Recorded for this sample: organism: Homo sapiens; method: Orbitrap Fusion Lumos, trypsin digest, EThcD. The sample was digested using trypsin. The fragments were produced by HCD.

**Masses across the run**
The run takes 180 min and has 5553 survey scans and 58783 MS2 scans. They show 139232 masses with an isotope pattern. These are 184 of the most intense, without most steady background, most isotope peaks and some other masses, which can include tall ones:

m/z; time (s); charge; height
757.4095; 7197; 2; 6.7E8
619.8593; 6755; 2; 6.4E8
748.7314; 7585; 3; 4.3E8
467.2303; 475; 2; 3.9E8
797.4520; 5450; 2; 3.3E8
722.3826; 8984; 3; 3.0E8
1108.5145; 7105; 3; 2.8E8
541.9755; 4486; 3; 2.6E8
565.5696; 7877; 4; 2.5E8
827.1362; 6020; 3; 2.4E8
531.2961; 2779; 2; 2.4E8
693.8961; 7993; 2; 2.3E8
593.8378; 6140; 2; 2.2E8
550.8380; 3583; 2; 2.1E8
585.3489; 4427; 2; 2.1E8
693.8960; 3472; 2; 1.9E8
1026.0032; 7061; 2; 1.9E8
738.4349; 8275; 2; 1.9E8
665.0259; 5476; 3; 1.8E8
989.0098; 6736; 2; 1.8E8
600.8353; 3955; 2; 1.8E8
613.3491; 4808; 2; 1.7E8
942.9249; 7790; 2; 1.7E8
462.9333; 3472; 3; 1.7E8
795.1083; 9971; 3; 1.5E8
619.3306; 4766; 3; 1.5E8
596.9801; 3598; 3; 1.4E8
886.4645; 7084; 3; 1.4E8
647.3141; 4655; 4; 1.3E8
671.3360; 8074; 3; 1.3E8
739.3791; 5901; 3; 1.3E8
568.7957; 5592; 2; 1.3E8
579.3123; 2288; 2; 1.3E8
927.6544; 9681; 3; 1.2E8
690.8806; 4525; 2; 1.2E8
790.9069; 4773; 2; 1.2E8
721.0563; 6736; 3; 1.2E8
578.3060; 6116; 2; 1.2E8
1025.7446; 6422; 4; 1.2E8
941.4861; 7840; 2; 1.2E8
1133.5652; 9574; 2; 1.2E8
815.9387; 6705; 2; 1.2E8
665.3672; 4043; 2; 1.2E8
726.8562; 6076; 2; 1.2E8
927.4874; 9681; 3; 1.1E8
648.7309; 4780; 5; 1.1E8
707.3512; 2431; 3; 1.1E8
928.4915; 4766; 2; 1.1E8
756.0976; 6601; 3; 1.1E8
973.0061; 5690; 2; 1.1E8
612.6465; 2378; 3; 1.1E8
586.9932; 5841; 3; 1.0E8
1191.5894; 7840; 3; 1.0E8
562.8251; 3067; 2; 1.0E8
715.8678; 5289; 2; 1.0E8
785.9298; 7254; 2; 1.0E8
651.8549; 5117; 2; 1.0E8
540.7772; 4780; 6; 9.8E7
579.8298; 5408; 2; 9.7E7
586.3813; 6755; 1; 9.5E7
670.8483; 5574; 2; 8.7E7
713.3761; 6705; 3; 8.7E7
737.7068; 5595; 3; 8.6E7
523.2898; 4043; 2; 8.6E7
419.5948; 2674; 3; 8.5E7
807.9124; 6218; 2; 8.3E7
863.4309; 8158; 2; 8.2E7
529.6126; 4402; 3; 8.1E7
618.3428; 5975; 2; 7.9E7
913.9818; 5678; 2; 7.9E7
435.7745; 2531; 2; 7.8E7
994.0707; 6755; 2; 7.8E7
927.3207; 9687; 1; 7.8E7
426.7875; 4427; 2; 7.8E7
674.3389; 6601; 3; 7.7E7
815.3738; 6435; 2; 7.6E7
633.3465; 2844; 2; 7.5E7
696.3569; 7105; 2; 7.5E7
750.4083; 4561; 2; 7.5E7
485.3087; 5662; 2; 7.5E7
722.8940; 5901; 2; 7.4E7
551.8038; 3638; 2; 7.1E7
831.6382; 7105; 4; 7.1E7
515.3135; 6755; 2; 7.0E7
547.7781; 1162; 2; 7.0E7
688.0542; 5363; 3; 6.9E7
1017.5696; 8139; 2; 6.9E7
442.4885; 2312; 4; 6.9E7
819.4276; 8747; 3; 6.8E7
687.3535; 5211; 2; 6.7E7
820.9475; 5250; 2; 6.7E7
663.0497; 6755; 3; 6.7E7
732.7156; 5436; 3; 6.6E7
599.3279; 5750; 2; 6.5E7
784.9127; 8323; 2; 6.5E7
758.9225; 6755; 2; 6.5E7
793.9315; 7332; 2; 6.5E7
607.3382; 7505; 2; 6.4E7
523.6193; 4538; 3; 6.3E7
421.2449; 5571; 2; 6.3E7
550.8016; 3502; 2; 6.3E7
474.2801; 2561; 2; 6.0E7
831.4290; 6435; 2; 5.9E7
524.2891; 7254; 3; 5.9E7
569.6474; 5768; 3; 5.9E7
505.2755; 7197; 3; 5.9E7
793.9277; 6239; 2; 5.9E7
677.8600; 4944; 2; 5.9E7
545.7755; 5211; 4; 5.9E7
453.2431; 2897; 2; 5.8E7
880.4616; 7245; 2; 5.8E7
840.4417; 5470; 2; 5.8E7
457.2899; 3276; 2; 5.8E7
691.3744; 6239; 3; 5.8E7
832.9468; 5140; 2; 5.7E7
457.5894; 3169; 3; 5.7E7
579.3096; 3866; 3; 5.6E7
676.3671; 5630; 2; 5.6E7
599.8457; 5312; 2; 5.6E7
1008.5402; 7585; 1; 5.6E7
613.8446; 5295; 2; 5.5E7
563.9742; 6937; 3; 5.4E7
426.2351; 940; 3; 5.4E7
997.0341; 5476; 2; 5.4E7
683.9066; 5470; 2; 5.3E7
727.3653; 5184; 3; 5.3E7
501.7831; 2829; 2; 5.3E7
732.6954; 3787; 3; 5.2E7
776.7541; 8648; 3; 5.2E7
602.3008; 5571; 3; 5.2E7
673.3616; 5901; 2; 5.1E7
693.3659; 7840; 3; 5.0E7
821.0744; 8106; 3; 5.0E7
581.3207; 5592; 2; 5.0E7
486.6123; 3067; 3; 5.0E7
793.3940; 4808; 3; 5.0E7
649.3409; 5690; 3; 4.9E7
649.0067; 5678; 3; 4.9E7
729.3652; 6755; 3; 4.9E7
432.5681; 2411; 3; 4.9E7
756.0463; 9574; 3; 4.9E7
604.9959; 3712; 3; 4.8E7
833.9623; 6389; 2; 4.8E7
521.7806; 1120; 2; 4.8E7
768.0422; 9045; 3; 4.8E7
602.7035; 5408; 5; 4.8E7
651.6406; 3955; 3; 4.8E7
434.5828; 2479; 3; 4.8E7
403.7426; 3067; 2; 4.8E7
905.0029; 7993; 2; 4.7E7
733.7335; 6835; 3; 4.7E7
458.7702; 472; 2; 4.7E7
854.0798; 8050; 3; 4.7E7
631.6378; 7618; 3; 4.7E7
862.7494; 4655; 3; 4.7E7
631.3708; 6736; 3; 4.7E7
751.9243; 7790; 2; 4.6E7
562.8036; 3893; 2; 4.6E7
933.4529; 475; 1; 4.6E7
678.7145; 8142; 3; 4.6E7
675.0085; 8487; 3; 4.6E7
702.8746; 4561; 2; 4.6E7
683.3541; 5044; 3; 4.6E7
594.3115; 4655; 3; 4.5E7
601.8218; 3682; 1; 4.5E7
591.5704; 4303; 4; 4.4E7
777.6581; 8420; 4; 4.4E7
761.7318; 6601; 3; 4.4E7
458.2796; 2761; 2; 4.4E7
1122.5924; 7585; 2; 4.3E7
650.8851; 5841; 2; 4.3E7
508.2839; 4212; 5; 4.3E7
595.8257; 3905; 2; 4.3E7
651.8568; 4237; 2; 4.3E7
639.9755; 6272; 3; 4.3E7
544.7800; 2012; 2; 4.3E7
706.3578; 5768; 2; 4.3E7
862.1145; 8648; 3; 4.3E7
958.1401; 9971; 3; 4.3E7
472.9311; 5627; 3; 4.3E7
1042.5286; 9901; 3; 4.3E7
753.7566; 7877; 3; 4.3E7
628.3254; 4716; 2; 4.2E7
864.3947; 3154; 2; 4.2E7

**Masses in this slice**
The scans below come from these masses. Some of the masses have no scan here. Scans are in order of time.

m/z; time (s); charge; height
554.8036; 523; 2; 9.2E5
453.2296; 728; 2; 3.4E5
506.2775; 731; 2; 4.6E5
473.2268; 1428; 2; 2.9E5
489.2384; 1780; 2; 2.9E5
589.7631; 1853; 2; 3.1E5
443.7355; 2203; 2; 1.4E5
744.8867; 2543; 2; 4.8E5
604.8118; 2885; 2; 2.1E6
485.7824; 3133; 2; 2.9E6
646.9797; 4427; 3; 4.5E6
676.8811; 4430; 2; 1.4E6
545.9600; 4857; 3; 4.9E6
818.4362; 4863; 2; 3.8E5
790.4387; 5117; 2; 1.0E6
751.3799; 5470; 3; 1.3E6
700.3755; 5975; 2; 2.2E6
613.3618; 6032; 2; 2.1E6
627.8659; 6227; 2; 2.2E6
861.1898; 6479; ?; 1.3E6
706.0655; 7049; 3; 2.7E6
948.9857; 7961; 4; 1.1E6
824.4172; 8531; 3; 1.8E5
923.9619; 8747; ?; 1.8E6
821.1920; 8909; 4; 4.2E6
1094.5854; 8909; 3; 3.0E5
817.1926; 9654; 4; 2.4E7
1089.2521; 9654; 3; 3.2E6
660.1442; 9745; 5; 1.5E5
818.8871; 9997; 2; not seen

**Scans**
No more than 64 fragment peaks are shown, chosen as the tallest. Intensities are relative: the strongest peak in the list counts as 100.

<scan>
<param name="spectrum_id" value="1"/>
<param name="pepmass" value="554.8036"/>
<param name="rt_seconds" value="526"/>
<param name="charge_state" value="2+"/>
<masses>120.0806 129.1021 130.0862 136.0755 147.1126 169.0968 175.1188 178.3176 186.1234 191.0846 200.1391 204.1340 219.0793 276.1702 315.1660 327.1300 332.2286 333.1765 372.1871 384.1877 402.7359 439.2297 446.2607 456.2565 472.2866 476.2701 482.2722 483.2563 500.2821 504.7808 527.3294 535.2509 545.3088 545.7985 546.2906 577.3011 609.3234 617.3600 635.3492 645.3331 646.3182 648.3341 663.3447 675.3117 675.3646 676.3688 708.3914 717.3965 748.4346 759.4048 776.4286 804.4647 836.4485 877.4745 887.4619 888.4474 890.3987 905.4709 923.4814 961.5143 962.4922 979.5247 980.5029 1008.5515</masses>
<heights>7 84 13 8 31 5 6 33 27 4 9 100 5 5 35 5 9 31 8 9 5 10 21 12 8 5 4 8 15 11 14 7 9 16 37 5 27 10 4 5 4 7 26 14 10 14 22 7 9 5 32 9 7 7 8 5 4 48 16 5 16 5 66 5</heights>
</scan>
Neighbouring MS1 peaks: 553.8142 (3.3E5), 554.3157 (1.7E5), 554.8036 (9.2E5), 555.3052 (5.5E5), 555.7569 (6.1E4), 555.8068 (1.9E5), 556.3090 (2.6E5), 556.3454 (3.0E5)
Best match: KGSQVYIEGK
Confidence: 0.99
Peak annotations:
147.1126 y(1)
204.1340 y(2)
333.1765 y(3)
446.2607 y(4)
609.3234 y(5)
708.3914 y(6)
836.4485 y(7)
923.4814 y(8)
980.5029 y(9)
186.1234 b(2)
500.2821 b(5)
663.3447 b(6)
776.4286 b(7)
905.4709 b(8)
962.4922 b(9)
129.1021 y(1)-18
130.0862 y(1)-17
315.1660 y(3)-18
169.0968 b(2)-17
384.1877 b(4)-17
482.2722 b(5)-18
483.2563 b(5)-17
645.3331 b(6)-18
646.3182 b(6)-17
759.4048 b(7)-17
887.4619 b(8)-18
888.4474 b(8)-17
472.2866 a(5)
635.3492 a(6)
748.4346 a(7)
877.4745 a(8)
545.7985 parent-18^2+
546.2906 parent-17^2+
372.1871 internal-GSQV
136.0755 imm Y

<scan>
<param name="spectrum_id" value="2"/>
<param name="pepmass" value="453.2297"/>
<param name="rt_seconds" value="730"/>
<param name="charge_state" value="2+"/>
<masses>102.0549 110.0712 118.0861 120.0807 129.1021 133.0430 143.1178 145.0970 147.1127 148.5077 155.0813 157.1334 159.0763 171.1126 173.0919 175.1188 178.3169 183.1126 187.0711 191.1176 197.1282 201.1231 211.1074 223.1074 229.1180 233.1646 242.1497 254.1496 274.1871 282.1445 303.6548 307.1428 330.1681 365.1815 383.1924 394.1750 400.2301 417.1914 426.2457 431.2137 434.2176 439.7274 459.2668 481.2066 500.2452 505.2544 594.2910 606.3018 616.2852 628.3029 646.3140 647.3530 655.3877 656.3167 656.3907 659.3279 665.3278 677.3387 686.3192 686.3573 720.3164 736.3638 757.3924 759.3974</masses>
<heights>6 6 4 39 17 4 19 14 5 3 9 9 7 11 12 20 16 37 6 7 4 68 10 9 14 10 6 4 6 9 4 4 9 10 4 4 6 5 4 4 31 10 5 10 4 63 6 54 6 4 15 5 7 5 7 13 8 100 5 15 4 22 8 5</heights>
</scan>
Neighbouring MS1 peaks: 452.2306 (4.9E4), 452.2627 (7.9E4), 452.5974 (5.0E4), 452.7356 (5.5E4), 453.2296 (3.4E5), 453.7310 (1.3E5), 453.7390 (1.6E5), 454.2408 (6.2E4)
Best match: EVATAC[+57.0215]VR
Confidence: 0.99
Peak annotations:
175.1188 y(1)
274.1871 y(2)
434.2176 y(3)
505.2544 y(4)
606.3018 y(5)
303.6548 y(5)^2+
677.3387 y(6)
229.1180 b(2)
417.1914 y(3)-17
659.3279 y(6)-18
330.1681 y(6)-18^2+
211.1074 b(2)-18
282.1445 b(3)-18
383.1924 b(4)-18
102.0549 a(1)
201.1231 a(2)
145.0970 internal-AT-28
155.0813 internal-AT-18
173.0919 internal-AT
133.0430 imm C(cam)
Apparently also in the isolation window: AVAAISSC[+57.0215]K, charge 2, m/z 453.74; its peaks: y(1) 147.1127, b(2) 171.1126, b(3) 242.1497, y(2) 307.1428, y(3) 394.1750, y(4) 481.2066, y(5) 594.2910, y(6) 665.3278, y(7) 736.3638

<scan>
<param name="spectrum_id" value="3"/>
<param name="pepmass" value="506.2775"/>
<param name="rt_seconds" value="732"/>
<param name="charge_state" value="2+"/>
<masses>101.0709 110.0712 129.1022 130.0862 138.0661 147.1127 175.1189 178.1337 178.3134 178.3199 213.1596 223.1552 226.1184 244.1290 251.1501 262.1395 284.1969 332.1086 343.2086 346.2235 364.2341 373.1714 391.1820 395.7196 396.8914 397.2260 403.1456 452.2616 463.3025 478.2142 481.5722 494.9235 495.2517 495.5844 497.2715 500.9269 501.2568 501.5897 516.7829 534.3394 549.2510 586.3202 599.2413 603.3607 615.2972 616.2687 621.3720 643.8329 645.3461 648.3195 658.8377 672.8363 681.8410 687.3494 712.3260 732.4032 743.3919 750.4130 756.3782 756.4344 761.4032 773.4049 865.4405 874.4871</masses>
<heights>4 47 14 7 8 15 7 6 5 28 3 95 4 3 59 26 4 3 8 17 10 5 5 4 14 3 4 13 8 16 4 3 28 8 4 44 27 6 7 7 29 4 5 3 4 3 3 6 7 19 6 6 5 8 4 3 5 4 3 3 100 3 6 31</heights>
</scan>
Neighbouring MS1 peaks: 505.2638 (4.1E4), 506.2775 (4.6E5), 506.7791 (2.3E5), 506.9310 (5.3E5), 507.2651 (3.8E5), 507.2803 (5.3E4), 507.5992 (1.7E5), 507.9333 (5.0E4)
Best match: HILVASEDK
Confidence: 0.99
Peak annotations:
147.1127 y(1)
262.1395 y(2)
391.1820 y(3)
478.2142 y(4)
549.2510 y(5)
648.3195 y(6)
761.4032 y(7)
874.4871 y(8)
251.1501 b(2)
364.2341 b(3)
463.3025 b(4)
534.3394 b(5)
621.3720 b(6)
750.4130 b(7)
865.4405 b(8)
129.1022 y(1)-18
130.0862 y(1)-17
244.1290 y(2)-18
373.1714 y(3)-18
743.3919 y(7)-18
346.2235 b(3)-18
603.3607 b(6)-18
732.4032 b(7)-18
223.1552 a(2)
497.2715 parent-18^2+
213.1596 internal-LV
284.1969 internal-LVA
332.1086 internal-SED
403.1456 internal-ASED
110.0712 imm H

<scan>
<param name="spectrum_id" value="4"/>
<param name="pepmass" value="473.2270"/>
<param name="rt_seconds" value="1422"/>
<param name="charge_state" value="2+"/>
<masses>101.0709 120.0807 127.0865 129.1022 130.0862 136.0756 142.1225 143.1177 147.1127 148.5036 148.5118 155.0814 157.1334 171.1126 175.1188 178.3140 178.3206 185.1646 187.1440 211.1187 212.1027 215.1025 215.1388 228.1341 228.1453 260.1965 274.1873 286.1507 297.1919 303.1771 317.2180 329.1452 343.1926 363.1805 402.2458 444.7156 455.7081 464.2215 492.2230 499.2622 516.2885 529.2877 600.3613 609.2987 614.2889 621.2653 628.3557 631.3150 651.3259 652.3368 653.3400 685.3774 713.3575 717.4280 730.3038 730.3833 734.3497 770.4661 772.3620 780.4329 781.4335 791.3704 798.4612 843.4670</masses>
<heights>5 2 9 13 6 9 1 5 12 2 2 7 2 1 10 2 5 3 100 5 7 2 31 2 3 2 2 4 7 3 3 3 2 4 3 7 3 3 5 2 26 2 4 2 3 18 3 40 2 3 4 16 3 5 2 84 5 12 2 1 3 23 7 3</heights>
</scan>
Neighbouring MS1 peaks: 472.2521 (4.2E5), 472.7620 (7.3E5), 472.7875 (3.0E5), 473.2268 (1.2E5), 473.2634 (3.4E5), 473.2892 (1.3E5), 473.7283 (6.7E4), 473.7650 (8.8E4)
Best match: GPGLEEGMR
Confidence: 0.99
Peak annotations:
175.1188 y(1)
363.1805 y(3)
492.2230 y(4)
621.2653 y(5)
734.3497 y(6)
791.3704 y(7)
444.7156 y(8)^2+
155.0814 b(2)
212.1027 b(3)
127.0865 a(2)
464.2215 parent-18^2+
Apparently also in the isolation window: TLVDNVQR, charge 2, m/z 472.76; its peaks: b(2) 215.1388, y(2) 303.1771, y(3) 402.2458, y(4) 516.2885, y(5) 631.3150, y(6) 730.3833, y(7) 843.4670

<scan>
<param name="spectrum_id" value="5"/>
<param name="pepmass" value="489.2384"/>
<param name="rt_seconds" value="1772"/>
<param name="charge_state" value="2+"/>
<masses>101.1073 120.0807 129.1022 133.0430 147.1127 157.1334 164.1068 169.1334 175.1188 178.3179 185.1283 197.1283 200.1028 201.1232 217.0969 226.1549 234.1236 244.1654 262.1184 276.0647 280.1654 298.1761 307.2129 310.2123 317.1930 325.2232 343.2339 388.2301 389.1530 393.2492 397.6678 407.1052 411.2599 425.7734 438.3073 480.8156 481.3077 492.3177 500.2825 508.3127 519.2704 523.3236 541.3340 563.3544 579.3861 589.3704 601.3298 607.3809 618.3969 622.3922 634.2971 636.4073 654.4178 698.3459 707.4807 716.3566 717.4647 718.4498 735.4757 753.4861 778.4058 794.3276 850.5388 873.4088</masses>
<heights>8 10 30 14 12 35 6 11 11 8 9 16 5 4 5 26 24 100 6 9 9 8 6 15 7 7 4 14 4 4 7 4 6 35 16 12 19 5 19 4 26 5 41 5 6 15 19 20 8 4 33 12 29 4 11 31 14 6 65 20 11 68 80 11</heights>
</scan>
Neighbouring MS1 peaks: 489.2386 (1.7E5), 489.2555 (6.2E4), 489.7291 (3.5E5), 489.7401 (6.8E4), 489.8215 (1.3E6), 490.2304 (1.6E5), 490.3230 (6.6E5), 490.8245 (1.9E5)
Best match: NFDTPVER
Confidence: 0.90
Peak annotations:
175.1188 y(1)
500.2825 y(4)
601.3298 y(5)
716.3566 y(6)
262.1184 b(2)
698.3459 y(6)-18
234.1236 a(2)
120.0807 imm F
Apparently also in the isolation window: KPVLPTVPK, charge 2, m/z 489.82; its peaks: y(1) 147.1127, b(2) 226.1549, y(2) 244.1654, b(3) 325.2232, y(3) 343.2339, b(4) 438.3073, y(5) 541.3340, b(6) 636.4073, y(6) 654.4178, b(7) 735.4757, y(7) 753.4861, y(8) 850.5388

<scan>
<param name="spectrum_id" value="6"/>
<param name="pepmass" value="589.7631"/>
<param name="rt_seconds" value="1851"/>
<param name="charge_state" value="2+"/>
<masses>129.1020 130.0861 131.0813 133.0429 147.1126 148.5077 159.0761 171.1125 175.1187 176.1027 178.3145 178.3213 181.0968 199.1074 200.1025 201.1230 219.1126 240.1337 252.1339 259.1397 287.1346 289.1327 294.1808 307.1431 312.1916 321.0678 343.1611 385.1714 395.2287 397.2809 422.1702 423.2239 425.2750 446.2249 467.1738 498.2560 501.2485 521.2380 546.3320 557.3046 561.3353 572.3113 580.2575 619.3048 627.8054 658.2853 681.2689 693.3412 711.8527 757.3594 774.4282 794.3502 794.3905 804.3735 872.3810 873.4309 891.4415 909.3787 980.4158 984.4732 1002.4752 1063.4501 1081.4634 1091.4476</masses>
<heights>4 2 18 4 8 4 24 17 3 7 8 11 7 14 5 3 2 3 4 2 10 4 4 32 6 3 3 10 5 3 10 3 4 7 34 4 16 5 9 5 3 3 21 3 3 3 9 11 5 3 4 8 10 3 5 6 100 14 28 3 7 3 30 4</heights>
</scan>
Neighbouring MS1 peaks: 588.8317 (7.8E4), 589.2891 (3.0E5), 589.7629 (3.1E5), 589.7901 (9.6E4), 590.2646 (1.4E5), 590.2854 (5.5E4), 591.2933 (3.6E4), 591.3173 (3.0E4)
Best match: PTADLC[+57.0215]VDC[+57.0215]K
Confidence: 0.99
Peak annotations:
147.1126 y(1)
307.1431 y(2)
422.1702 y(3)
521.2380 y(4)
681.2689 y(5)
794.3502 y(6)
909.3787 y(7)
980.4158 y(8)
1081.4634 y(9)
199.1074 b(2)
385.1714 b(4)
498.2560 b(5)
658.2853 b(6)
757.3594 b(7)
872.3810 b(8)
129.1020 y(1)-18
130.0861 y(1)-17
289.1327 y(2)-18
1063.4501 y(9)-18
181.0968 b(2)-18
252.1339 b(3)-18
171.1125 a(2)
133.0429 imm C(cam)

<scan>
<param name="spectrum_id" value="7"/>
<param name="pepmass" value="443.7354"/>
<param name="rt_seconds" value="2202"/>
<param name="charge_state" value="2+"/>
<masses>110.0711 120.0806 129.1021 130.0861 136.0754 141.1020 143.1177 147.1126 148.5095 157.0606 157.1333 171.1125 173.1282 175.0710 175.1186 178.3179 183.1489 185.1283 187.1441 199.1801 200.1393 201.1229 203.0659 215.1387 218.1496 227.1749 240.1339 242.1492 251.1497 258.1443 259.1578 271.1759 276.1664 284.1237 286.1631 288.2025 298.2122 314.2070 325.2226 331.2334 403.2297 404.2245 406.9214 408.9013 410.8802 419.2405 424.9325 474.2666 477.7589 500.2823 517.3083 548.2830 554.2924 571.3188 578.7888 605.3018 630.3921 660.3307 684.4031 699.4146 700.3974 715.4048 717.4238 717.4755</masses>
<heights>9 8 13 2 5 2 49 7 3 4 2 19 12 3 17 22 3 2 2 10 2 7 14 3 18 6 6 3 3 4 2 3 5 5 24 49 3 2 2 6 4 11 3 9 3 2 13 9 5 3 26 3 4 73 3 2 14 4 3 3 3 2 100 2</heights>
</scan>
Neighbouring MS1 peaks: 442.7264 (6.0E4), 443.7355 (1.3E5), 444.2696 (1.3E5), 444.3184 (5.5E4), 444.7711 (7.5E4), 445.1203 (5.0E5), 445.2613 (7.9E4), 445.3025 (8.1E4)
Best match: SDIPADLR
Confidence: 0.95
Peak annotations:
175.1186 y(1)
288.2025 y(2)
403.2297 y(3)
474.2666 y(4)
571.3188 y(5)
286.1631 y(5)^2+
684.4031 y(6)
203.0659 b(2)
271.1759 y(2)-17
554.2924 y(5)-17
175.0710 a(2)
284.1237 internal-PAD

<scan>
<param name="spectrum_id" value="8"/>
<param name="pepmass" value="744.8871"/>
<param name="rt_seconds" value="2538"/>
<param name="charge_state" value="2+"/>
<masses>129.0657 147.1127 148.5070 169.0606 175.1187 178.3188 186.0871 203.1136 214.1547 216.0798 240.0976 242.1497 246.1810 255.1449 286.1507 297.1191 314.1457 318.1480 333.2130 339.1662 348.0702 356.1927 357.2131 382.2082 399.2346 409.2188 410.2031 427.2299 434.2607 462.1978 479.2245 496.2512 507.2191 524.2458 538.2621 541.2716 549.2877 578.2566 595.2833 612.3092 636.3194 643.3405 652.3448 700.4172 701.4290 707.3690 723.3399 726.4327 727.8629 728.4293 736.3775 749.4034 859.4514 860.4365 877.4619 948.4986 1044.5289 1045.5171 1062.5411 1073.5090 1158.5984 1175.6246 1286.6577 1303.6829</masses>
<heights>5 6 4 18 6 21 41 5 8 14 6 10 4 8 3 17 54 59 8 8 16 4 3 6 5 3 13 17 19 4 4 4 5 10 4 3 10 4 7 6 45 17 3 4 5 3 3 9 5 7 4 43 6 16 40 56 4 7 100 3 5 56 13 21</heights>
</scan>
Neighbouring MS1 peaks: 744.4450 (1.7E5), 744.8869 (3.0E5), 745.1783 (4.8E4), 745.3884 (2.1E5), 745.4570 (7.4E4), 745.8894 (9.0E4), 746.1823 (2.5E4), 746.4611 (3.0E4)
Best match: GQQLNAQLSDTSVK
Confidence: 0.99
Peak annotations:
147.1127 y(1)
246.1810 y(2)
333.2130 y(3)
434.2607 y(4)
549.2877 y(5)
636.3194 y(6)
749.4034 y(7)
877.4619 y(8)
948.4986 y(9)
1062.5411 y(10)
1175.6246 y(11)
1303.6829 y(12)
652.3448 y(12)^2+
186.0871 b(2)
314.1457 b(3)
427.2299 b(4)
541.2716 b(5)
612.3092 b(6)
859.4514 y(8)-18
860.4365 y(8)-17
1044.5289 y(10)-18
1045.5171 y(10)-17
1158.5984 y(11)-17
1286.6577 y(12)-17
643.3405 y(12)-18^2+
707.3690 y(13)-18^2+
169.0606 b(2)-17
297.1191 b(3)-17
409.2188 b(4)-18
410.2031 b(4)-17
524.2458 b(5)-17
595.2833 b(6)-17
723.3399 b(7)-17
286.1507 a(3)
399.2346 a(4)
736.3775 parent-17^2+
214.1547 internal-QL-28
242.1497 internal-QL
356.1927 internal-QLN

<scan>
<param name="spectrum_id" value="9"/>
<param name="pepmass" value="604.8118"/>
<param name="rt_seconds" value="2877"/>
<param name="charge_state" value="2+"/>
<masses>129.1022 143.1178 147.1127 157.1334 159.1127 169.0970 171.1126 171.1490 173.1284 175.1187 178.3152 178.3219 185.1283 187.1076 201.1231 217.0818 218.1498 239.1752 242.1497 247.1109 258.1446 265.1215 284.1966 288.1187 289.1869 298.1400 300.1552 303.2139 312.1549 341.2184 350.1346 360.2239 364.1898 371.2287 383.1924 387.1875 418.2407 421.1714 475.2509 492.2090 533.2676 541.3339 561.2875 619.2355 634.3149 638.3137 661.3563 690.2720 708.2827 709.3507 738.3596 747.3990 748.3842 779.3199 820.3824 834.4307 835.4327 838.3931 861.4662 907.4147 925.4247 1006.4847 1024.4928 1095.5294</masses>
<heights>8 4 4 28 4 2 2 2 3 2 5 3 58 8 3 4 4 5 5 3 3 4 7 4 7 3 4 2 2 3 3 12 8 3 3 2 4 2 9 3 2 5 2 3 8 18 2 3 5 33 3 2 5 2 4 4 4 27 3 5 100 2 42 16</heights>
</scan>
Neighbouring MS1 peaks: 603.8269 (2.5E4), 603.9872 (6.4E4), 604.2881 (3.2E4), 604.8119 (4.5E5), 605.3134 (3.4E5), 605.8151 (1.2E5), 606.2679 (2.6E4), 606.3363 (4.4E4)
Best match: LAVSEAYDAAAK
Confidence: 0.99
Peak annotations:
147.1127 y(1)
218.1498 y(2)
289.1869 y(3)
360.2239 y(4)
475.2509 y(5)
638.3137 y(6)
709.3507 y(7)
838.3931 y(8)
925.4247 y(9)
1024.4928 y(10)
1095.5294 y(11)
185.1283 b(2)
284.1966 b(3)
371.2287 b(4)
129.1022 y(1)-18
201.1231 y(2)-17
820.3824 y(8)-18
907.4147 y(9)-18
1006.4847 y(10)-18
157.1334 a(2)
143.1178 internal-AV-28
159.1127 internal-VS-28
169.0970 internal-VS-18
171.1126 internal-AV
187.1076 internal-VS
217.0818 internal-SE
258.1446 internal-AVS
288.1187 internal-SEA
350.1346 internal-AYD
387.1875 internal-AVSE
421.1714 internal-AYDA

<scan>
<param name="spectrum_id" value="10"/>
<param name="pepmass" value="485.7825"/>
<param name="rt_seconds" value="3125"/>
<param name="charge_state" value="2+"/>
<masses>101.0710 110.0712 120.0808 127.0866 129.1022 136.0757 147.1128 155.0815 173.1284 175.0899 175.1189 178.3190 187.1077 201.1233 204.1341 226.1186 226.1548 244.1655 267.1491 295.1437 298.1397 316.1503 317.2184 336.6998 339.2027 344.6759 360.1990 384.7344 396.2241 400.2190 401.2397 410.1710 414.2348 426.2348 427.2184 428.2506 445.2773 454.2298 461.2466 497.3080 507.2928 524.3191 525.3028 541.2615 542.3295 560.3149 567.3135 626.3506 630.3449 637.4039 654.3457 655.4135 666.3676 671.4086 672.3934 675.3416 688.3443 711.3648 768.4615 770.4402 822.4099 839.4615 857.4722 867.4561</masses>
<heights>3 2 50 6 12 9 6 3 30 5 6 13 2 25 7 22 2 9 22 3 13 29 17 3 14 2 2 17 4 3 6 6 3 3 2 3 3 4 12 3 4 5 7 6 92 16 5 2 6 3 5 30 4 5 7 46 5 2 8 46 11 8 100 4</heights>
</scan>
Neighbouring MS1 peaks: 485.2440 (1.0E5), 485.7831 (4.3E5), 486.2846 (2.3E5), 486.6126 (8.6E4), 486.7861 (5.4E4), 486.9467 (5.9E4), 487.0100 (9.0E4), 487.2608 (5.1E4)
Best match: ISDLPQLGK
Confidence: 0.99
Peak annotations:
147.1128 y(1)
204.1341 y(2)
317.2184 y(3)
445.2773 y(4)
542.3295 y(5)
655.4135 y(6)
770.4402 y(7)
857.4722 y(8)
201.1233 b(2)
316.1503 b(3)
654.3457 b(6)
129.1022 y(1)-18
187.1077 y(2)-17
428.2506 y(4)-17
525.3028 y(5)-17
839.4615 y(8)-18
298.1397 b(3)-18
173.1284 a(2)
626.3506 a(6)
226.1186 internal-PQ
339.2027 internal-LPQ
396.2241 internal-PQLG
454.2298 internal-DLPQ
101.0710 imm Q

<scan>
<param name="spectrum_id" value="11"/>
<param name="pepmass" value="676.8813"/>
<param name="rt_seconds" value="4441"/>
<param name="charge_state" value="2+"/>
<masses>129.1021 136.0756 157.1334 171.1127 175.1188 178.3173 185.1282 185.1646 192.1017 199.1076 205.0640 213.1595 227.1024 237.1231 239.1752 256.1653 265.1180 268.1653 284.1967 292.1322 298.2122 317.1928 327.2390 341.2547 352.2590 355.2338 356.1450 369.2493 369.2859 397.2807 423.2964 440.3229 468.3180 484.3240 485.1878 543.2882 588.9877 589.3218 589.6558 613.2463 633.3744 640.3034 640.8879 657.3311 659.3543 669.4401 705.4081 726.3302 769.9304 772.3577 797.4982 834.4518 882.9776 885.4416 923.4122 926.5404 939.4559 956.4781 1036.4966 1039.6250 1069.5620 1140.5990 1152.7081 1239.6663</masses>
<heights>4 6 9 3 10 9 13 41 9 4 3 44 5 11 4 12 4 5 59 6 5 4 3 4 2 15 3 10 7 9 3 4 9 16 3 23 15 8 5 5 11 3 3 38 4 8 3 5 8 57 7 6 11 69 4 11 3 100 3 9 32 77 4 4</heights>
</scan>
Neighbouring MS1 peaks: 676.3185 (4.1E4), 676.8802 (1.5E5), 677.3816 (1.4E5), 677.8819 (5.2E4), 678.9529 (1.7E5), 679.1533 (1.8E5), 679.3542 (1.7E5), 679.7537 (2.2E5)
Best match: IVALALDNPEAAR
Confidence: 0.99
Peak annotations:
175.1188 y(1)
317.1928 y(3)
543.2882 y(5)
657.3311 y(6)
772.3577 y(7)
885.4416 y(8)
956.4781 y(9)
1069.5620 y(10)
1140.5990 y(11)
1239.6663 y(12)
213.1595 b(2)
284.1967 b(3)
397.2807 b(4)
468.3180 b(5)
640.3034 y(6)-17
939.4559 y(9)-17
185.1646 a(2)
369.2859 a(4)
440.3229 a(5)
157.1334 internal-AL-28
171.1127 internal-VA
185.1282 internal-AL
199.1076 internal-PE-28
227.1024 internal-PE
256.1653 internal-ALA
298.2122 internal-LAL
355.2338 internal-VALA
369.2493 internal-ALAL
Apparently also in the isolation window: YTPEEEQLLEQGKPVIR, charge 3, m/z 677.03; its peaks: b(2) 265.1180, y(4) 484.3240, y(6) 669.4401, y(7) 797.4982, y(8) 926.5404, y(9) 1039.6250, y(10) 1152.7081

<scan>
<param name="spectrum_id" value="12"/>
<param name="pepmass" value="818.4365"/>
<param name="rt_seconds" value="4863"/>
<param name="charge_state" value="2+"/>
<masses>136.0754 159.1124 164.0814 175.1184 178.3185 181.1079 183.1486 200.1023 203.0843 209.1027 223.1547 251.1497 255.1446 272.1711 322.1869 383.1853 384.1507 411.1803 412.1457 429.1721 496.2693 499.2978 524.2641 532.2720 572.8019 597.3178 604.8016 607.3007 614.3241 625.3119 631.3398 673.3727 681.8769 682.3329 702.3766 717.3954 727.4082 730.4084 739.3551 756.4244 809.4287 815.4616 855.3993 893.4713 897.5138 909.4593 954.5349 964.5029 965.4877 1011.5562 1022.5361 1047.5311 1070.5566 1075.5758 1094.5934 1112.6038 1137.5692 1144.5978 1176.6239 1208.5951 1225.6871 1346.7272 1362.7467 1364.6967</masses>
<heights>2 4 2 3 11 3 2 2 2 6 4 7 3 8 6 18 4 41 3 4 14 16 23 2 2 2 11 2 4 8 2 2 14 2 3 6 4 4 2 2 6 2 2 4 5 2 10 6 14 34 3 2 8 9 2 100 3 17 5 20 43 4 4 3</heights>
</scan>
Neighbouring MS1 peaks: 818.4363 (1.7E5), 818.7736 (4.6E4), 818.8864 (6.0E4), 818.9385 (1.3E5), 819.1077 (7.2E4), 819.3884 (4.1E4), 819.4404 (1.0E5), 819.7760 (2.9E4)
Best match: AMAHITGGGLLDNIPR
Confidence: 0.99
Peak annotations:
175.1184 y(1)
272.1711 y(2)
499.2978 y(4)
614.3241 y(5)
727.4082 y(6)
897.5138 y(8)
954.5349 y(9)
1011.5562 y(10)
1112.6038 y(11)
1225.6871 y(12)
1362.7467 y(13)
681.8769 y(13)^2+
717.3954 y(14)^2+
203.0843 b(2)
411.1803 b(4)
524.2641 b(5)
625.3119 b(6)
682.3329 b(7)
739.3551 b(8)
909.4593 b(10)
1022.5361 b(11)
1137.5692 b(12)
1364.6967 b(14)
255.1446 y(2)-17
1094.5934 y(11)-18
607.3007 b(6)-18
383.1853 a(4)
496.2693 a(5)
597.3178 a(6)
809.4287 parent-18^2+
181.1079 internal-AH-28
209.1027 internal-AH
223.1547 internal-HI-28
251.1497 internal-HI
322.1869 internal-AHI

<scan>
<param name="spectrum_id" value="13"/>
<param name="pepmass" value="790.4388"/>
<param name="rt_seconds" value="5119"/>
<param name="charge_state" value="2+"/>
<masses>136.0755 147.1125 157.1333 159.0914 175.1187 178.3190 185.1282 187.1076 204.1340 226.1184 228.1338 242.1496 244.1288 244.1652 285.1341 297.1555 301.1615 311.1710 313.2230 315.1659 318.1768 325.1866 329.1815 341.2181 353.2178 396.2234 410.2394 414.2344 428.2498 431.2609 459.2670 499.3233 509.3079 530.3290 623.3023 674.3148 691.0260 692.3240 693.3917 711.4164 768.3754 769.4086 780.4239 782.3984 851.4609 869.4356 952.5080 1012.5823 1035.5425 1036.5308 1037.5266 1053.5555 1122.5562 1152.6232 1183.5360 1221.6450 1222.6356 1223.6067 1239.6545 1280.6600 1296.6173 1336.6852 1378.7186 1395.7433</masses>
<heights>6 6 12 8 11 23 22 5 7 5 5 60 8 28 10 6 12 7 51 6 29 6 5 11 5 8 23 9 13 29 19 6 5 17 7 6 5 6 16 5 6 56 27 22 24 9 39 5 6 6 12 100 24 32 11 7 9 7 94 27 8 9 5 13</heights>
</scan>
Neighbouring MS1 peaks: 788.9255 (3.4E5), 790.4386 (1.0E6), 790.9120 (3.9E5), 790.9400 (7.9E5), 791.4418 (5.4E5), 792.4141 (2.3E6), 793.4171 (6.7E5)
Best match: LAGVSVTTASYVINGK
Confidence: 0.50
Runners-up: IAGVSVTTASYVINGK [0.50]
These differ only by I and L, which have the same mass.
Peak annotations (top candidate):
147.1125 y(1)
204.1340 y(2)
318.1768 y(3)
431.2609 y(4)
530.3290 y(5)
693.3917 y(6)
780.4239 y(7)
851.4609 y(8)
952.5080 y(9)
1053.5555 y(10)
1152.6232 y(11)
1239.6545 y(12)
1395.7433 y(14)
185.1282 b(2)
242.1496 b(3)
341.2181 b(4)
428.2498 b(5)
187.1076 y(2)-17
414.2344 y(4)-17
1035.5425 y(10)-18
1036.5308 y(10)-17
1221.6450 y(12)-18
1222.6356 y(12)-17
1378.7186 y(14)-17
410.2394 b(5)-18
509.3079 b(6)-18
157.1333 a(2)
313.2230 a(4)
226.1184 internal-GVS-18
228.1338 internal-IN
244.1288 internal-GVS
315.1659 internal-AGVS
136.0755 imm Y

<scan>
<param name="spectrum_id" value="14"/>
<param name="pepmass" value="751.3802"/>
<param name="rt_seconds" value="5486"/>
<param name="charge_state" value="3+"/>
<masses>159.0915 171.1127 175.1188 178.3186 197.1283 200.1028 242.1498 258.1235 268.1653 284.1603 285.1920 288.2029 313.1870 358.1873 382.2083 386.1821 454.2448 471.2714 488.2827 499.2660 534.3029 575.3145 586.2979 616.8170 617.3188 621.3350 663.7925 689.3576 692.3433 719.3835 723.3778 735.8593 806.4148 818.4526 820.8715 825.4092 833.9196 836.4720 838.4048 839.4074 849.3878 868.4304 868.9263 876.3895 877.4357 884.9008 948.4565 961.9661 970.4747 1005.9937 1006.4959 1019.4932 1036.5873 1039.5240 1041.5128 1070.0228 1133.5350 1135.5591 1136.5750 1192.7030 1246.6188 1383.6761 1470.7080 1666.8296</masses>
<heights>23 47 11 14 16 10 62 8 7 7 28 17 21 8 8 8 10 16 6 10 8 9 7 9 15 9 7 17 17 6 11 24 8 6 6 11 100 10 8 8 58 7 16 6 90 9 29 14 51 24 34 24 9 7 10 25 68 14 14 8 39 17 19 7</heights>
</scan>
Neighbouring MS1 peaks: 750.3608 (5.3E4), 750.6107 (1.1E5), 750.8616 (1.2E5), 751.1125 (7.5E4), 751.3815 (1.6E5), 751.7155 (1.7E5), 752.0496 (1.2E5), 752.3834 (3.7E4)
Best match: LGAAWSPVSHLNAVC[+57.0215]NSAELR
Confidence: 0.99
Peak annotations:
175.1188 y(1)
288.2029 y(2)
488.2827 y(4)
575.3145 y(5)
689.3576 y(6)
849.3878 y(7)
948.4565 y(8)
1019.4932 y(9)
1133.5350 y(10)
1246.6188 y(11)
1383.6761 y(12)
692.3433 y(12)^2+
1470.7080 y(13)
735.8593 y(13)^2+
1666.8296 y(15)
833.9196 y(15)^2+
877.4357 y(16)^2+
970.4747 y(17)^2+
1005.9937 y(18)^2+
1041.5128 y(19)^2+
1070.0228 y(20)^2+
171.1127 b(2)
242.1498 b(3)
313.1870 b(4)
499.2660 b(5)
586.2979 b(6)
617.3188 b(12)^2+
839.4074 b(16)^2+
825.4092 y(15)-17^2+
868.4304 y(16)-18^2+
868.9263 y(16)-17^2+
961.9661 y(17)-17^2+
285.1920 a(4)
471.2714 a(5)
197.1283 internal-PV
200.1028 internal-GAA
258.1235 internal-AW
284.1603 internal-SPV
386.1821 internal-GAAW
534.3029 internal-PVSHL
159.0915 imm W
1006.4959 y(18)^2+ M+1

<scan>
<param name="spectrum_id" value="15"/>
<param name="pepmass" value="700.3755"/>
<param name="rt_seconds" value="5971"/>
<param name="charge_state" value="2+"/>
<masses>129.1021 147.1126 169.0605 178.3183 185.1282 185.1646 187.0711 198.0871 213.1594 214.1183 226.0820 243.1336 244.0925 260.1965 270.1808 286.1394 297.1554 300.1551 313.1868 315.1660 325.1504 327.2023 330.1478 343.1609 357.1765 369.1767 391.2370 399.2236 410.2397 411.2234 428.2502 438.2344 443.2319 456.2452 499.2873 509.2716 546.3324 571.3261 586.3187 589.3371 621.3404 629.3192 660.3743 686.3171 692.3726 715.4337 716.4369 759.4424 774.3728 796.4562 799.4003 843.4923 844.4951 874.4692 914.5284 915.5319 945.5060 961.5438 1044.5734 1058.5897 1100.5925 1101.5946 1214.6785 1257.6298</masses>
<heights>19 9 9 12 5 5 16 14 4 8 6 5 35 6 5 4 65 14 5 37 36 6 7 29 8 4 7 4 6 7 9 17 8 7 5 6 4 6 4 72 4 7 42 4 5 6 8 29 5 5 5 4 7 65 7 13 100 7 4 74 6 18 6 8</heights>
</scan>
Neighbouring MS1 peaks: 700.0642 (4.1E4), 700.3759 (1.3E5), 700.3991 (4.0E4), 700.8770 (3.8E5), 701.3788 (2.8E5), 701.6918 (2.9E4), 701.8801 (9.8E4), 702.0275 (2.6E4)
Best match: GELGEAQAVLDAVK
Confidence: 0.90
Peak annotations:
147.1126 y(1)
715.4337 y(7)
843.4923 y(8)
914.5284 y(9)
1100.5925 y(11)
187.0711 b(2)
300.1551 b(3)
357.1765 b(4)
129.1021 y(1)-18
169.0605 b(2)-18
Apparently also in the isolation window: EGGVLADVAPTMLK, charge 2, m/z 700.88; its peaks: b(3) 244.0925, y(2) 260.1965, b(4) 343.1609, y(3) 391.2370, b(5) 456.2452, y(5) 589.3371, y(6) 660.3743, y(7) 759.4424, y(8) 874.4692, y(9) 945.5060, y(10) 1058.5897, y(12) 1214.6785

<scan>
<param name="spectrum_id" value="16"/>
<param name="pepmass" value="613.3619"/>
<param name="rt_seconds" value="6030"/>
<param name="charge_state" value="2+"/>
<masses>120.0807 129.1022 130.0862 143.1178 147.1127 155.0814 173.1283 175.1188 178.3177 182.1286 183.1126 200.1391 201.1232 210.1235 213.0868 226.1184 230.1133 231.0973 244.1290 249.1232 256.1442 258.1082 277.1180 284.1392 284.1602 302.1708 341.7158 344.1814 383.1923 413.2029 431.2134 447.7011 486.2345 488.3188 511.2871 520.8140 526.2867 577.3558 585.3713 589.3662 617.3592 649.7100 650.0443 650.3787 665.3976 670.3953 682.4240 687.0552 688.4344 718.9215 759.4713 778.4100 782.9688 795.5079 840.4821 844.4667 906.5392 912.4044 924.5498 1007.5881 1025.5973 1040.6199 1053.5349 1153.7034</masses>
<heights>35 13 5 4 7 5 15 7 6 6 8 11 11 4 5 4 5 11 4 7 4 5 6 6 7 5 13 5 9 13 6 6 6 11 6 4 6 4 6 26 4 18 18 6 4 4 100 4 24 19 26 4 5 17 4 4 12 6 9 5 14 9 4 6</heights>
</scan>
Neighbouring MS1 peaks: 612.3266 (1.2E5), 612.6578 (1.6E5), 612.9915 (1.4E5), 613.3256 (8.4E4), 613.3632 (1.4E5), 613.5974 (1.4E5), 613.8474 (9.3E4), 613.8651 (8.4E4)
Best match: SLTELPPLLSR
Confidence: 0.99
Peak annotations:
175.1188 y(1)
488.3188 y(4)
585.3713 y(5)
682.4240 y(6)
341.7158 y(6)^2+
795.5079 y(7)
924.5498 y(8)
1025.5973 y(9)
201.1232 b(2)
302.1708 b(3)
431.2134 b(4)
665.3976 y(6)-17
906.5392 y(8)-18
1007.5881 y(9)-18
183.1126 b(2)-18
284.1602 b(3)-18
413.2029 b(4)-18
526.2867 b(5)-18
173.1283 a(2)
213.0868 internal-TE-18
231.0973 internal-TE
344.1814 internal-LTE

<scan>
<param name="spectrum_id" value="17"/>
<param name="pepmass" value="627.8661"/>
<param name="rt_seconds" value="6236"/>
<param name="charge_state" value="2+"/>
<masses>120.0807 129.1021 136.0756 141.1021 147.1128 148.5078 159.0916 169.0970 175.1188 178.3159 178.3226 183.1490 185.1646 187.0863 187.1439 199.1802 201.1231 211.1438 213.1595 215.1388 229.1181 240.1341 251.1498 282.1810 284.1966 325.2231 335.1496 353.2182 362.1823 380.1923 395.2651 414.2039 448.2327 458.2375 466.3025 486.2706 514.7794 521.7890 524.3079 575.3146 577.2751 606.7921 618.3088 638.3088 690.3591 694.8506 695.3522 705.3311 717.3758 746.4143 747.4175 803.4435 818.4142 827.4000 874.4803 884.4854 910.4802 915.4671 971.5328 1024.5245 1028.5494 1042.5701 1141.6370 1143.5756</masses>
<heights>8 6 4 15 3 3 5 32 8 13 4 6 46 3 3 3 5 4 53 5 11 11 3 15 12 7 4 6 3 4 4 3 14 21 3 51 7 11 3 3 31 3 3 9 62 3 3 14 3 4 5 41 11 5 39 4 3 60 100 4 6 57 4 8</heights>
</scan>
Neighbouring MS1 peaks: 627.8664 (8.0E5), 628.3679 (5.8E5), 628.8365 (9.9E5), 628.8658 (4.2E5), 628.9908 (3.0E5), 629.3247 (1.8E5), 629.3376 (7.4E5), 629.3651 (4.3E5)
Best match: LVAPAILELC[+57.0215]R
Confidence: 0.98
Peak annotations:
175.1188 y(1)
335.1496 y(2)
448.2327 y(3)
577.2751 y(4)
690.3591 y(5)
803.4435 y(6)
874.4803 y(7)
971.5328 y(8)
486.2706 y(8)^2+
1042.5701 y(9)
521.7890 y(9)^2+
1141.6370 y(10)
213.1595 b(2)
284.1966 b(3)
185.1646 a(2)
141.1021 internal-AP-28
169.0970 internal-AP
240.1341 internal-APA
282.1810 internal-PAI
353.2182 internal-APAI
395.2651 internal-PAIL
524.3079 internal-PAILE
Apparently also in the isolation window: IDLPLQEWSR, charge 2, m/z 628.84; its peaks: b(2) 229.1181, y(5) 705.3311, y(6) 818.4142, y(7) 915.4671, y(8) 1028.5494, y(9) 1143.5756

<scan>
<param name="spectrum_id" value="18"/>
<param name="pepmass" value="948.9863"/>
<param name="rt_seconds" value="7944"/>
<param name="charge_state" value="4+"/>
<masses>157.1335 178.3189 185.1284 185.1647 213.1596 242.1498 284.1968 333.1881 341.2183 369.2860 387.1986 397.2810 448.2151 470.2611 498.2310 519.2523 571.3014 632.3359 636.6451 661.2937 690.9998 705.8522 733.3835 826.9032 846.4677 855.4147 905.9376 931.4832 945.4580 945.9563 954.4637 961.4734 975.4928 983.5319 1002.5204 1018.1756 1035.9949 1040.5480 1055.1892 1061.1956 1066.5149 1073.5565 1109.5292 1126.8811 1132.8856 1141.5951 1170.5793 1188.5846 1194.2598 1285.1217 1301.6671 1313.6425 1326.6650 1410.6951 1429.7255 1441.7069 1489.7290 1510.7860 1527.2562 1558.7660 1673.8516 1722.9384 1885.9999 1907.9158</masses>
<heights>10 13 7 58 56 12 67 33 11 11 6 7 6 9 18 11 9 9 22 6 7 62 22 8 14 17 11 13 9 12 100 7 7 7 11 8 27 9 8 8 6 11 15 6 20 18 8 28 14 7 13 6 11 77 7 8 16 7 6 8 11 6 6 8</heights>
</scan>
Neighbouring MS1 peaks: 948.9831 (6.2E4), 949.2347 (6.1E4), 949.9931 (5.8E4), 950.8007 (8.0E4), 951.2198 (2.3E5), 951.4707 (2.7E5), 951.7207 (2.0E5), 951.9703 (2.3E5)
Best match: no reliable match

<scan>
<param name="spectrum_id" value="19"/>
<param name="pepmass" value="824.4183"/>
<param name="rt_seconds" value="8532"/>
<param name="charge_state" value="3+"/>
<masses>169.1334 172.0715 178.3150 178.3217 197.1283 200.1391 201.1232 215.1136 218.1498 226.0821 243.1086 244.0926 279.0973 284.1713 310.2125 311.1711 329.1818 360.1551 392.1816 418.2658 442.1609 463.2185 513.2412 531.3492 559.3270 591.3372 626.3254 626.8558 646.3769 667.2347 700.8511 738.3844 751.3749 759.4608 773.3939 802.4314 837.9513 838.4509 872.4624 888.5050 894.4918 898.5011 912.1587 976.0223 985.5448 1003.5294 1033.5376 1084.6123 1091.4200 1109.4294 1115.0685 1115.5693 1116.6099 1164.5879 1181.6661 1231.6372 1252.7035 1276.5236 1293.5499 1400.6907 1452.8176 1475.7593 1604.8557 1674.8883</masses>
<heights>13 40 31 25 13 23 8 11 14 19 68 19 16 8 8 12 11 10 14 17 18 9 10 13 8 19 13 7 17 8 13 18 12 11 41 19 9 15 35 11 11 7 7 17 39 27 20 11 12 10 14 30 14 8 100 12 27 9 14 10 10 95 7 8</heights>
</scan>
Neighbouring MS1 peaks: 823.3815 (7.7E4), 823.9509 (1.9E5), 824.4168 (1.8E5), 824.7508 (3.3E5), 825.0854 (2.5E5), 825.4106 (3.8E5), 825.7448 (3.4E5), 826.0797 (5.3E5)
Best match: NGAYDYIAKPFDIDELDITVAK
Confidence: 0.99
Peak annotations:
218.1498 y(2)
418.2658 y(4)
531.3492 y(5)
646.3769 y(6)
759.4608 y(7)
888.5050 y(8)
1003.5294 y(9)
1116.6099 y(10)
1231.6372 y(11)
1475.7593 y(13)
738.3844 y(13)^2+
802.4314 y(14)^2+
1674.8883 y(15)
837.9513 y(15)^2+
894.4918 y(16)^2+
976.0223 y(17)^2+
1033.5376 y(18)^2+
1115.0685 y(19)^2+
172.0715 b(2)
243.1086 b(3)
200.1391 y(2)-18
201.1232 y(2)-17
226.0821 b(3)-17
667.2347 b(6)-17
215.1136 a(3)
279.0973 internal-YD
360.1551 internal-PFD
392.1816 internal-DYI
442.1609 internal-YDY
463.2185 internal-DYIA
838.4509 y(15)^2+ M+1
1115.5693 y(19)^2+ M+1
Apparently also in the isolation window: ADGLYNNNC[+57.0215]SLAPVLVFLNDHK, charge 3, m/z 825.41; its peaks: b(3) 244.0926, y(2) 284.1713, y(4) 513.2412, y(5) 626.3254, y(6) 773.3939, y(7) 872.4624, y(8) 985.5448, y(9) 1084.6123, b(10) 1109.4294, y(10) 1181.6661, y(11) 1252.7035, b(12) 1293.5499, y(13) 1452.8176

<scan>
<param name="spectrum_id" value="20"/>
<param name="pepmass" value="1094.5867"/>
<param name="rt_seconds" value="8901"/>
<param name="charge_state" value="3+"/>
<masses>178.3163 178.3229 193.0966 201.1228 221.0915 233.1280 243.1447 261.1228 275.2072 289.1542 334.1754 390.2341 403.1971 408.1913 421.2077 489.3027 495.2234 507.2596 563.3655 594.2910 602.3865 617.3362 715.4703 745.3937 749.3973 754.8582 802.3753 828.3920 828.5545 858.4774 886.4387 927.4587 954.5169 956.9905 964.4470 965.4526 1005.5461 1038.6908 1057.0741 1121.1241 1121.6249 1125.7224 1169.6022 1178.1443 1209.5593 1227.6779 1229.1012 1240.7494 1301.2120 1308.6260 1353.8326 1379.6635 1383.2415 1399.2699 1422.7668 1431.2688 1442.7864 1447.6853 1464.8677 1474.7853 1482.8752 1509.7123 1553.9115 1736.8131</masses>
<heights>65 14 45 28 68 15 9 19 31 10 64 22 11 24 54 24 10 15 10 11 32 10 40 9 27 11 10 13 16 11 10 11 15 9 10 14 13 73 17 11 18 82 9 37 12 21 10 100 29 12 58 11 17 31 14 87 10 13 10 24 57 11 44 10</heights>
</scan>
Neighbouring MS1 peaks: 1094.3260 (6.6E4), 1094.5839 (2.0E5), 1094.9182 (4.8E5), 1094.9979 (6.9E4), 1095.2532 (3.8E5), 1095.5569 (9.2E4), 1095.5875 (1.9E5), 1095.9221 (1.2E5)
Best match: GYLSPYFVNKPDTM[+15.9949]VAELDSPLILLVDKK
Confidence: 0.99
Peak annotations:
275.2072 y(2)
390.2341 y(3)
489.3027 y(4)
602.3865 y(5)
715.4703 y(6)
828.5545 y(7)
1038.6908 y(9)
1125.7224 y(10)
563.3655 y(10)^2+
1240.7494 y(11)
1353.8326 y(12)
1482.8752 y(13)
1553.9115 y(14)
1057.0741 y(19)^2+
1121.1241 y(20)^2+
1178.1443 y(21)^2+
1227.6779 y(22)^2+
1301.2120 y(23)^2+
1431.2688 y(25)^2+
1474.7853 y(26)^2+
221.0915 b(2)
334.1754 b(3)
421.2077 b(4)
828.3920 b(7)
927.4587 b(8)
1169.6022 b(10)
1464.8677 y(13)-18
1399.2699 y(25)-64^2+
1422.7668 y(25)-17^2+
1442.7864 y(26)-64^2+
403.1971 b(4)-18
193.0966 a(2)
201.1228 internal-LS
233.1280 internal-PY-28
243.1447 internal-NK
261.1228 internal-PY
408.1913 internal-PYF
495.2234 internal-SPYF
507.2596 internal-PYFV
749.3973 internal-PYFVNK
1121.6249 y(20)^2+ M+1

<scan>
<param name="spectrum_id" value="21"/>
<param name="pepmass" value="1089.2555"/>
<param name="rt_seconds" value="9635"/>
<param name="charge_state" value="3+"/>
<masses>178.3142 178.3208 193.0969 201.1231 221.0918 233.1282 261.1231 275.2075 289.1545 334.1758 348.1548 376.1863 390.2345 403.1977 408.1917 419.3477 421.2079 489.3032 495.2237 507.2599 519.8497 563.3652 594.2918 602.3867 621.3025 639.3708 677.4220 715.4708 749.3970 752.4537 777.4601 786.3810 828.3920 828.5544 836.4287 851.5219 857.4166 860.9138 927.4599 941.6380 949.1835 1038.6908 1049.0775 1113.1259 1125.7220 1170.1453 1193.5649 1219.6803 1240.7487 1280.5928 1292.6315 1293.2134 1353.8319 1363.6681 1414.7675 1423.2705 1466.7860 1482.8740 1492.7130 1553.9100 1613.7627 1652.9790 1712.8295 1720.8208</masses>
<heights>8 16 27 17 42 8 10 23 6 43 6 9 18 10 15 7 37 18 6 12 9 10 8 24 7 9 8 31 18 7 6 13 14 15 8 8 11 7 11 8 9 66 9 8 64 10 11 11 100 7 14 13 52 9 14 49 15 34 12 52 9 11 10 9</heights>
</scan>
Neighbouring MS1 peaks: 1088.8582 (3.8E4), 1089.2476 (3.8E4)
Relative to scan 20, this peptide measures about 15.99 Da lighter. The peaks in common include scan 20's y(7), y(9), y(10), y(10)^2+, y(11), y(12), y(13) and y(14). Shifted by that mass, divided by the ion's charge: scan 20's y(19)^2+ to 1049.0775, y(20)^2+ to 1113.1259, y(21)^2+ to 1170.1453, y(22)^2+ to 1219.6803, y(23)^2+ to 1293.2134.
Best match: GYLSPYFVNKPDTMVAELDSPLILLVDKK
Confidence: 0.99
Peak annotations:
275.2075 y(2)
390.2345 y(3)
489.3032 y(4)
602.3867 y(5)
715.4708 y(6)
828.5544 y(7)
941.6380 y(8)
1038.6908 y(9)
519.8497 y(9)^2+
1125.7220 y(10)
563.3652 y(10)^2+
1240.7487 y(11)
1353.8319 y(12)
677.4220 y(12)^2+
1482.8740 y(13)
1553.9100 y(14)
777.4601 y(14)^2+
1652.9790 y(15)
1049.0775 y(19)^2+
1113.1259 y(20)^2+
1170.1453 y(21)^2+
1219.6803 y(22)^2+
1293.2134 y(23)^2+
1423.2705 y(25)^2+
1466.7860 y(26)^2+
221.0918 b(2)
334.1758 b(3)
421.2079 b(4)
828.3920 b(7)
927.4599 b(8)
1613.7627 b(14)
1712.8295 b(15)
1414.7675 y(25)-17^2+
403.1977 b(4)-18
1363.6681 b(12)-18
193.0969 a(2)
201.1231 internal-LS
233.1282 internal-PY-28
261.1231 internal-PY
348.1548 internal-SPY
408.1917 internal-PYF
495.2237 internal-SPYF
507.2599 internal-PYFV
621.3025 internal-PYFVN
749.3970 internal-PYFVNK

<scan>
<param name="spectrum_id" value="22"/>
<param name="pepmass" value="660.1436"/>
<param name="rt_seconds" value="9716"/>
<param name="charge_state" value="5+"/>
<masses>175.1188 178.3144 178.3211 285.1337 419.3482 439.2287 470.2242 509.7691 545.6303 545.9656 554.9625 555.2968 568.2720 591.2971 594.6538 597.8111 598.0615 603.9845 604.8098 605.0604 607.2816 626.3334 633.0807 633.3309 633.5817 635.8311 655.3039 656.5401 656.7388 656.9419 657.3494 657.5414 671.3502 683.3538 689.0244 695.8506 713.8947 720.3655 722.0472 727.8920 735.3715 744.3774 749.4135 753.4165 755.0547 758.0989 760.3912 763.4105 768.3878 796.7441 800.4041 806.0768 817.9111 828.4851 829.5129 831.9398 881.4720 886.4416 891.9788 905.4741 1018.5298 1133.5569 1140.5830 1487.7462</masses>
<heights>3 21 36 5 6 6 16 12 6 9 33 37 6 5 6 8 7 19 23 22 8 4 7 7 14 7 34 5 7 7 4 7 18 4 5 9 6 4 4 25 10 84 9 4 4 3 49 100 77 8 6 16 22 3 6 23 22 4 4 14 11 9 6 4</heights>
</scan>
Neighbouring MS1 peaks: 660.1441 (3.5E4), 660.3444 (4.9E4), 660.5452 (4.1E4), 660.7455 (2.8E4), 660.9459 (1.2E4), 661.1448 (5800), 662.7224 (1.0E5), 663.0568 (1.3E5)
Best match: RIEEGIREVMGAIAHFPGTVDHILSEYTR
Confidence: 0.99
Peak annotations:
175.1188 y(1)
439.2287 y(3)
568.2720 y(4)
655.3039 y(5)
768.3878 y(6)
881.4720 y(7)
1018.5298 y(8)
509.7691 y(8)^2+
1133.5569 y(9)
695.8506 y(12)^2+
1487.7462 y(13)
744.3774 y(13)^2+
817.9111 y(14)^2+
886.4416 y(15)^2+
591.2971 y(15)^3+
635.8311 b(11)^2+
671.3502 b(12)^2+
727.8920 b(13)^2+
763.4105 b(14)^2+
831.9398 b(15)^2+
554.9625 b(15)^3+
905.4741 b(16)^2+
603.9845 b(16)^3+
689.0244 b(19)^3+
722.0472 b(20)^3+
760.3912 b(21)^3+
806.0768 b(22)^3+
735.3715 y(13)-18^2+
656.5401 parent-18^5+
656.7388 parent-17^5+
285.1337 internal-HF
470.2242 internal-PGTVD
607.2816 internal-PGTVDH
555.2968 b(15)^3+ M+1
656.9419 parent-17^5+ M+1

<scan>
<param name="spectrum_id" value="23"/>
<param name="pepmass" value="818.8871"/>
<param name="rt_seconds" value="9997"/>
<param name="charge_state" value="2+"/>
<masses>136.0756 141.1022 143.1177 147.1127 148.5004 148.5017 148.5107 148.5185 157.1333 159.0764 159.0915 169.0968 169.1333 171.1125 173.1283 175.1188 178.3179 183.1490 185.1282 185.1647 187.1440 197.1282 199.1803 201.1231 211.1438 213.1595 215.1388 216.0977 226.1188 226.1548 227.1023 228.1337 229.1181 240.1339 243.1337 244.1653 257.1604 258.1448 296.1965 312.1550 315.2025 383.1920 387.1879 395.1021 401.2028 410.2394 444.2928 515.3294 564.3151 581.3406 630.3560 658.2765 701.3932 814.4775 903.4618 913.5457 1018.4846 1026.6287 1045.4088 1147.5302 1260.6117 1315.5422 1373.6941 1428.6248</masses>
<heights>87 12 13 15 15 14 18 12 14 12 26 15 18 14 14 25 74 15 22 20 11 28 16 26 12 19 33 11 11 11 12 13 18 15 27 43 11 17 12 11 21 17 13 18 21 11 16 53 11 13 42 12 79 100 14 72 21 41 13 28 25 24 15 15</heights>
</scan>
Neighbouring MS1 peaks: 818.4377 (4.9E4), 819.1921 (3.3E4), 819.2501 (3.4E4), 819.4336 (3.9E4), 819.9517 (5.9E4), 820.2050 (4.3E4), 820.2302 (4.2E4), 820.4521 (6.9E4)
Best match: no reliable match

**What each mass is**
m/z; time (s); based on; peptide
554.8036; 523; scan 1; KGSQVYIEGK
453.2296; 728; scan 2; EVATAC[+57.0215]VR
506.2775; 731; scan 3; HILVASEDK
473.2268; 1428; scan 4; GPGLEEGMR
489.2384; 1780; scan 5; NFDTPVER
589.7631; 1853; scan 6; PTADLC[+57.0215]VDC[+57.0215]K
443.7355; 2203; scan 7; SDIPADLR
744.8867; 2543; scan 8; GQQLNAQLSDTSVK
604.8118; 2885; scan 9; LAVSEAYDAAAK
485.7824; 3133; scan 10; ISDLPQLGK
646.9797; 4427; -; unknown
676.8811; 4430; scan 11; IVALALDNPEAAR
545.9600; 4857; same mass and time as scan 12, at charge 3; AMAHITGGGLLDNIPR
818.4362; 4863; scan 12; AMAHITGGGLLDNIPR
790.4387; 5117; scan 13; LAGVSVTTASYVINGK (I or L uncertain)
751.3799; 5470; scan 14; LGAAWSPVSHLNAVC[+57.0215]NSAELR
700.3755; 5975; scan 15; GELGEAQAVLDAVK
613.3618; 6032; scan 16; SLTELPPLLSR
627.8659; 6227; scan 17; LVAPAILELC[+57.0215]R
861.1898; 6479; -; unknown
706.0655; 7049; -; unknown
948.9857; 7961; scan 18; unknown
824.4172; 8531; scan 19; NGAYDYIAKPFDIDELDITVAK
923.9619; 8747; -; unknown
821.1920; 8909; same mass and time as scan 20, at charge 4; GYLSPYFVNKPDTM[+15.9949]VAELDSPLILLVDKK
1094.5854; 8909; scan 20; GYLSPYFVNKPDTM[+15.9949]VAELDSPLILLVDKK
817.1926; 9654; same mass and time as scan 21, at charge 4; GYLSPYFVNKPDTMVAELDSPLILLVDKK
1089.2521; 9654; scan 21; GYLSPYFVNKPDTMVAELDSPLILLVDKK
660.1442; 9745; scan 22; RIEEGIREVMGAIAHFPGTVDHILSEYTR
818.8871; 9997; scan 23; unknown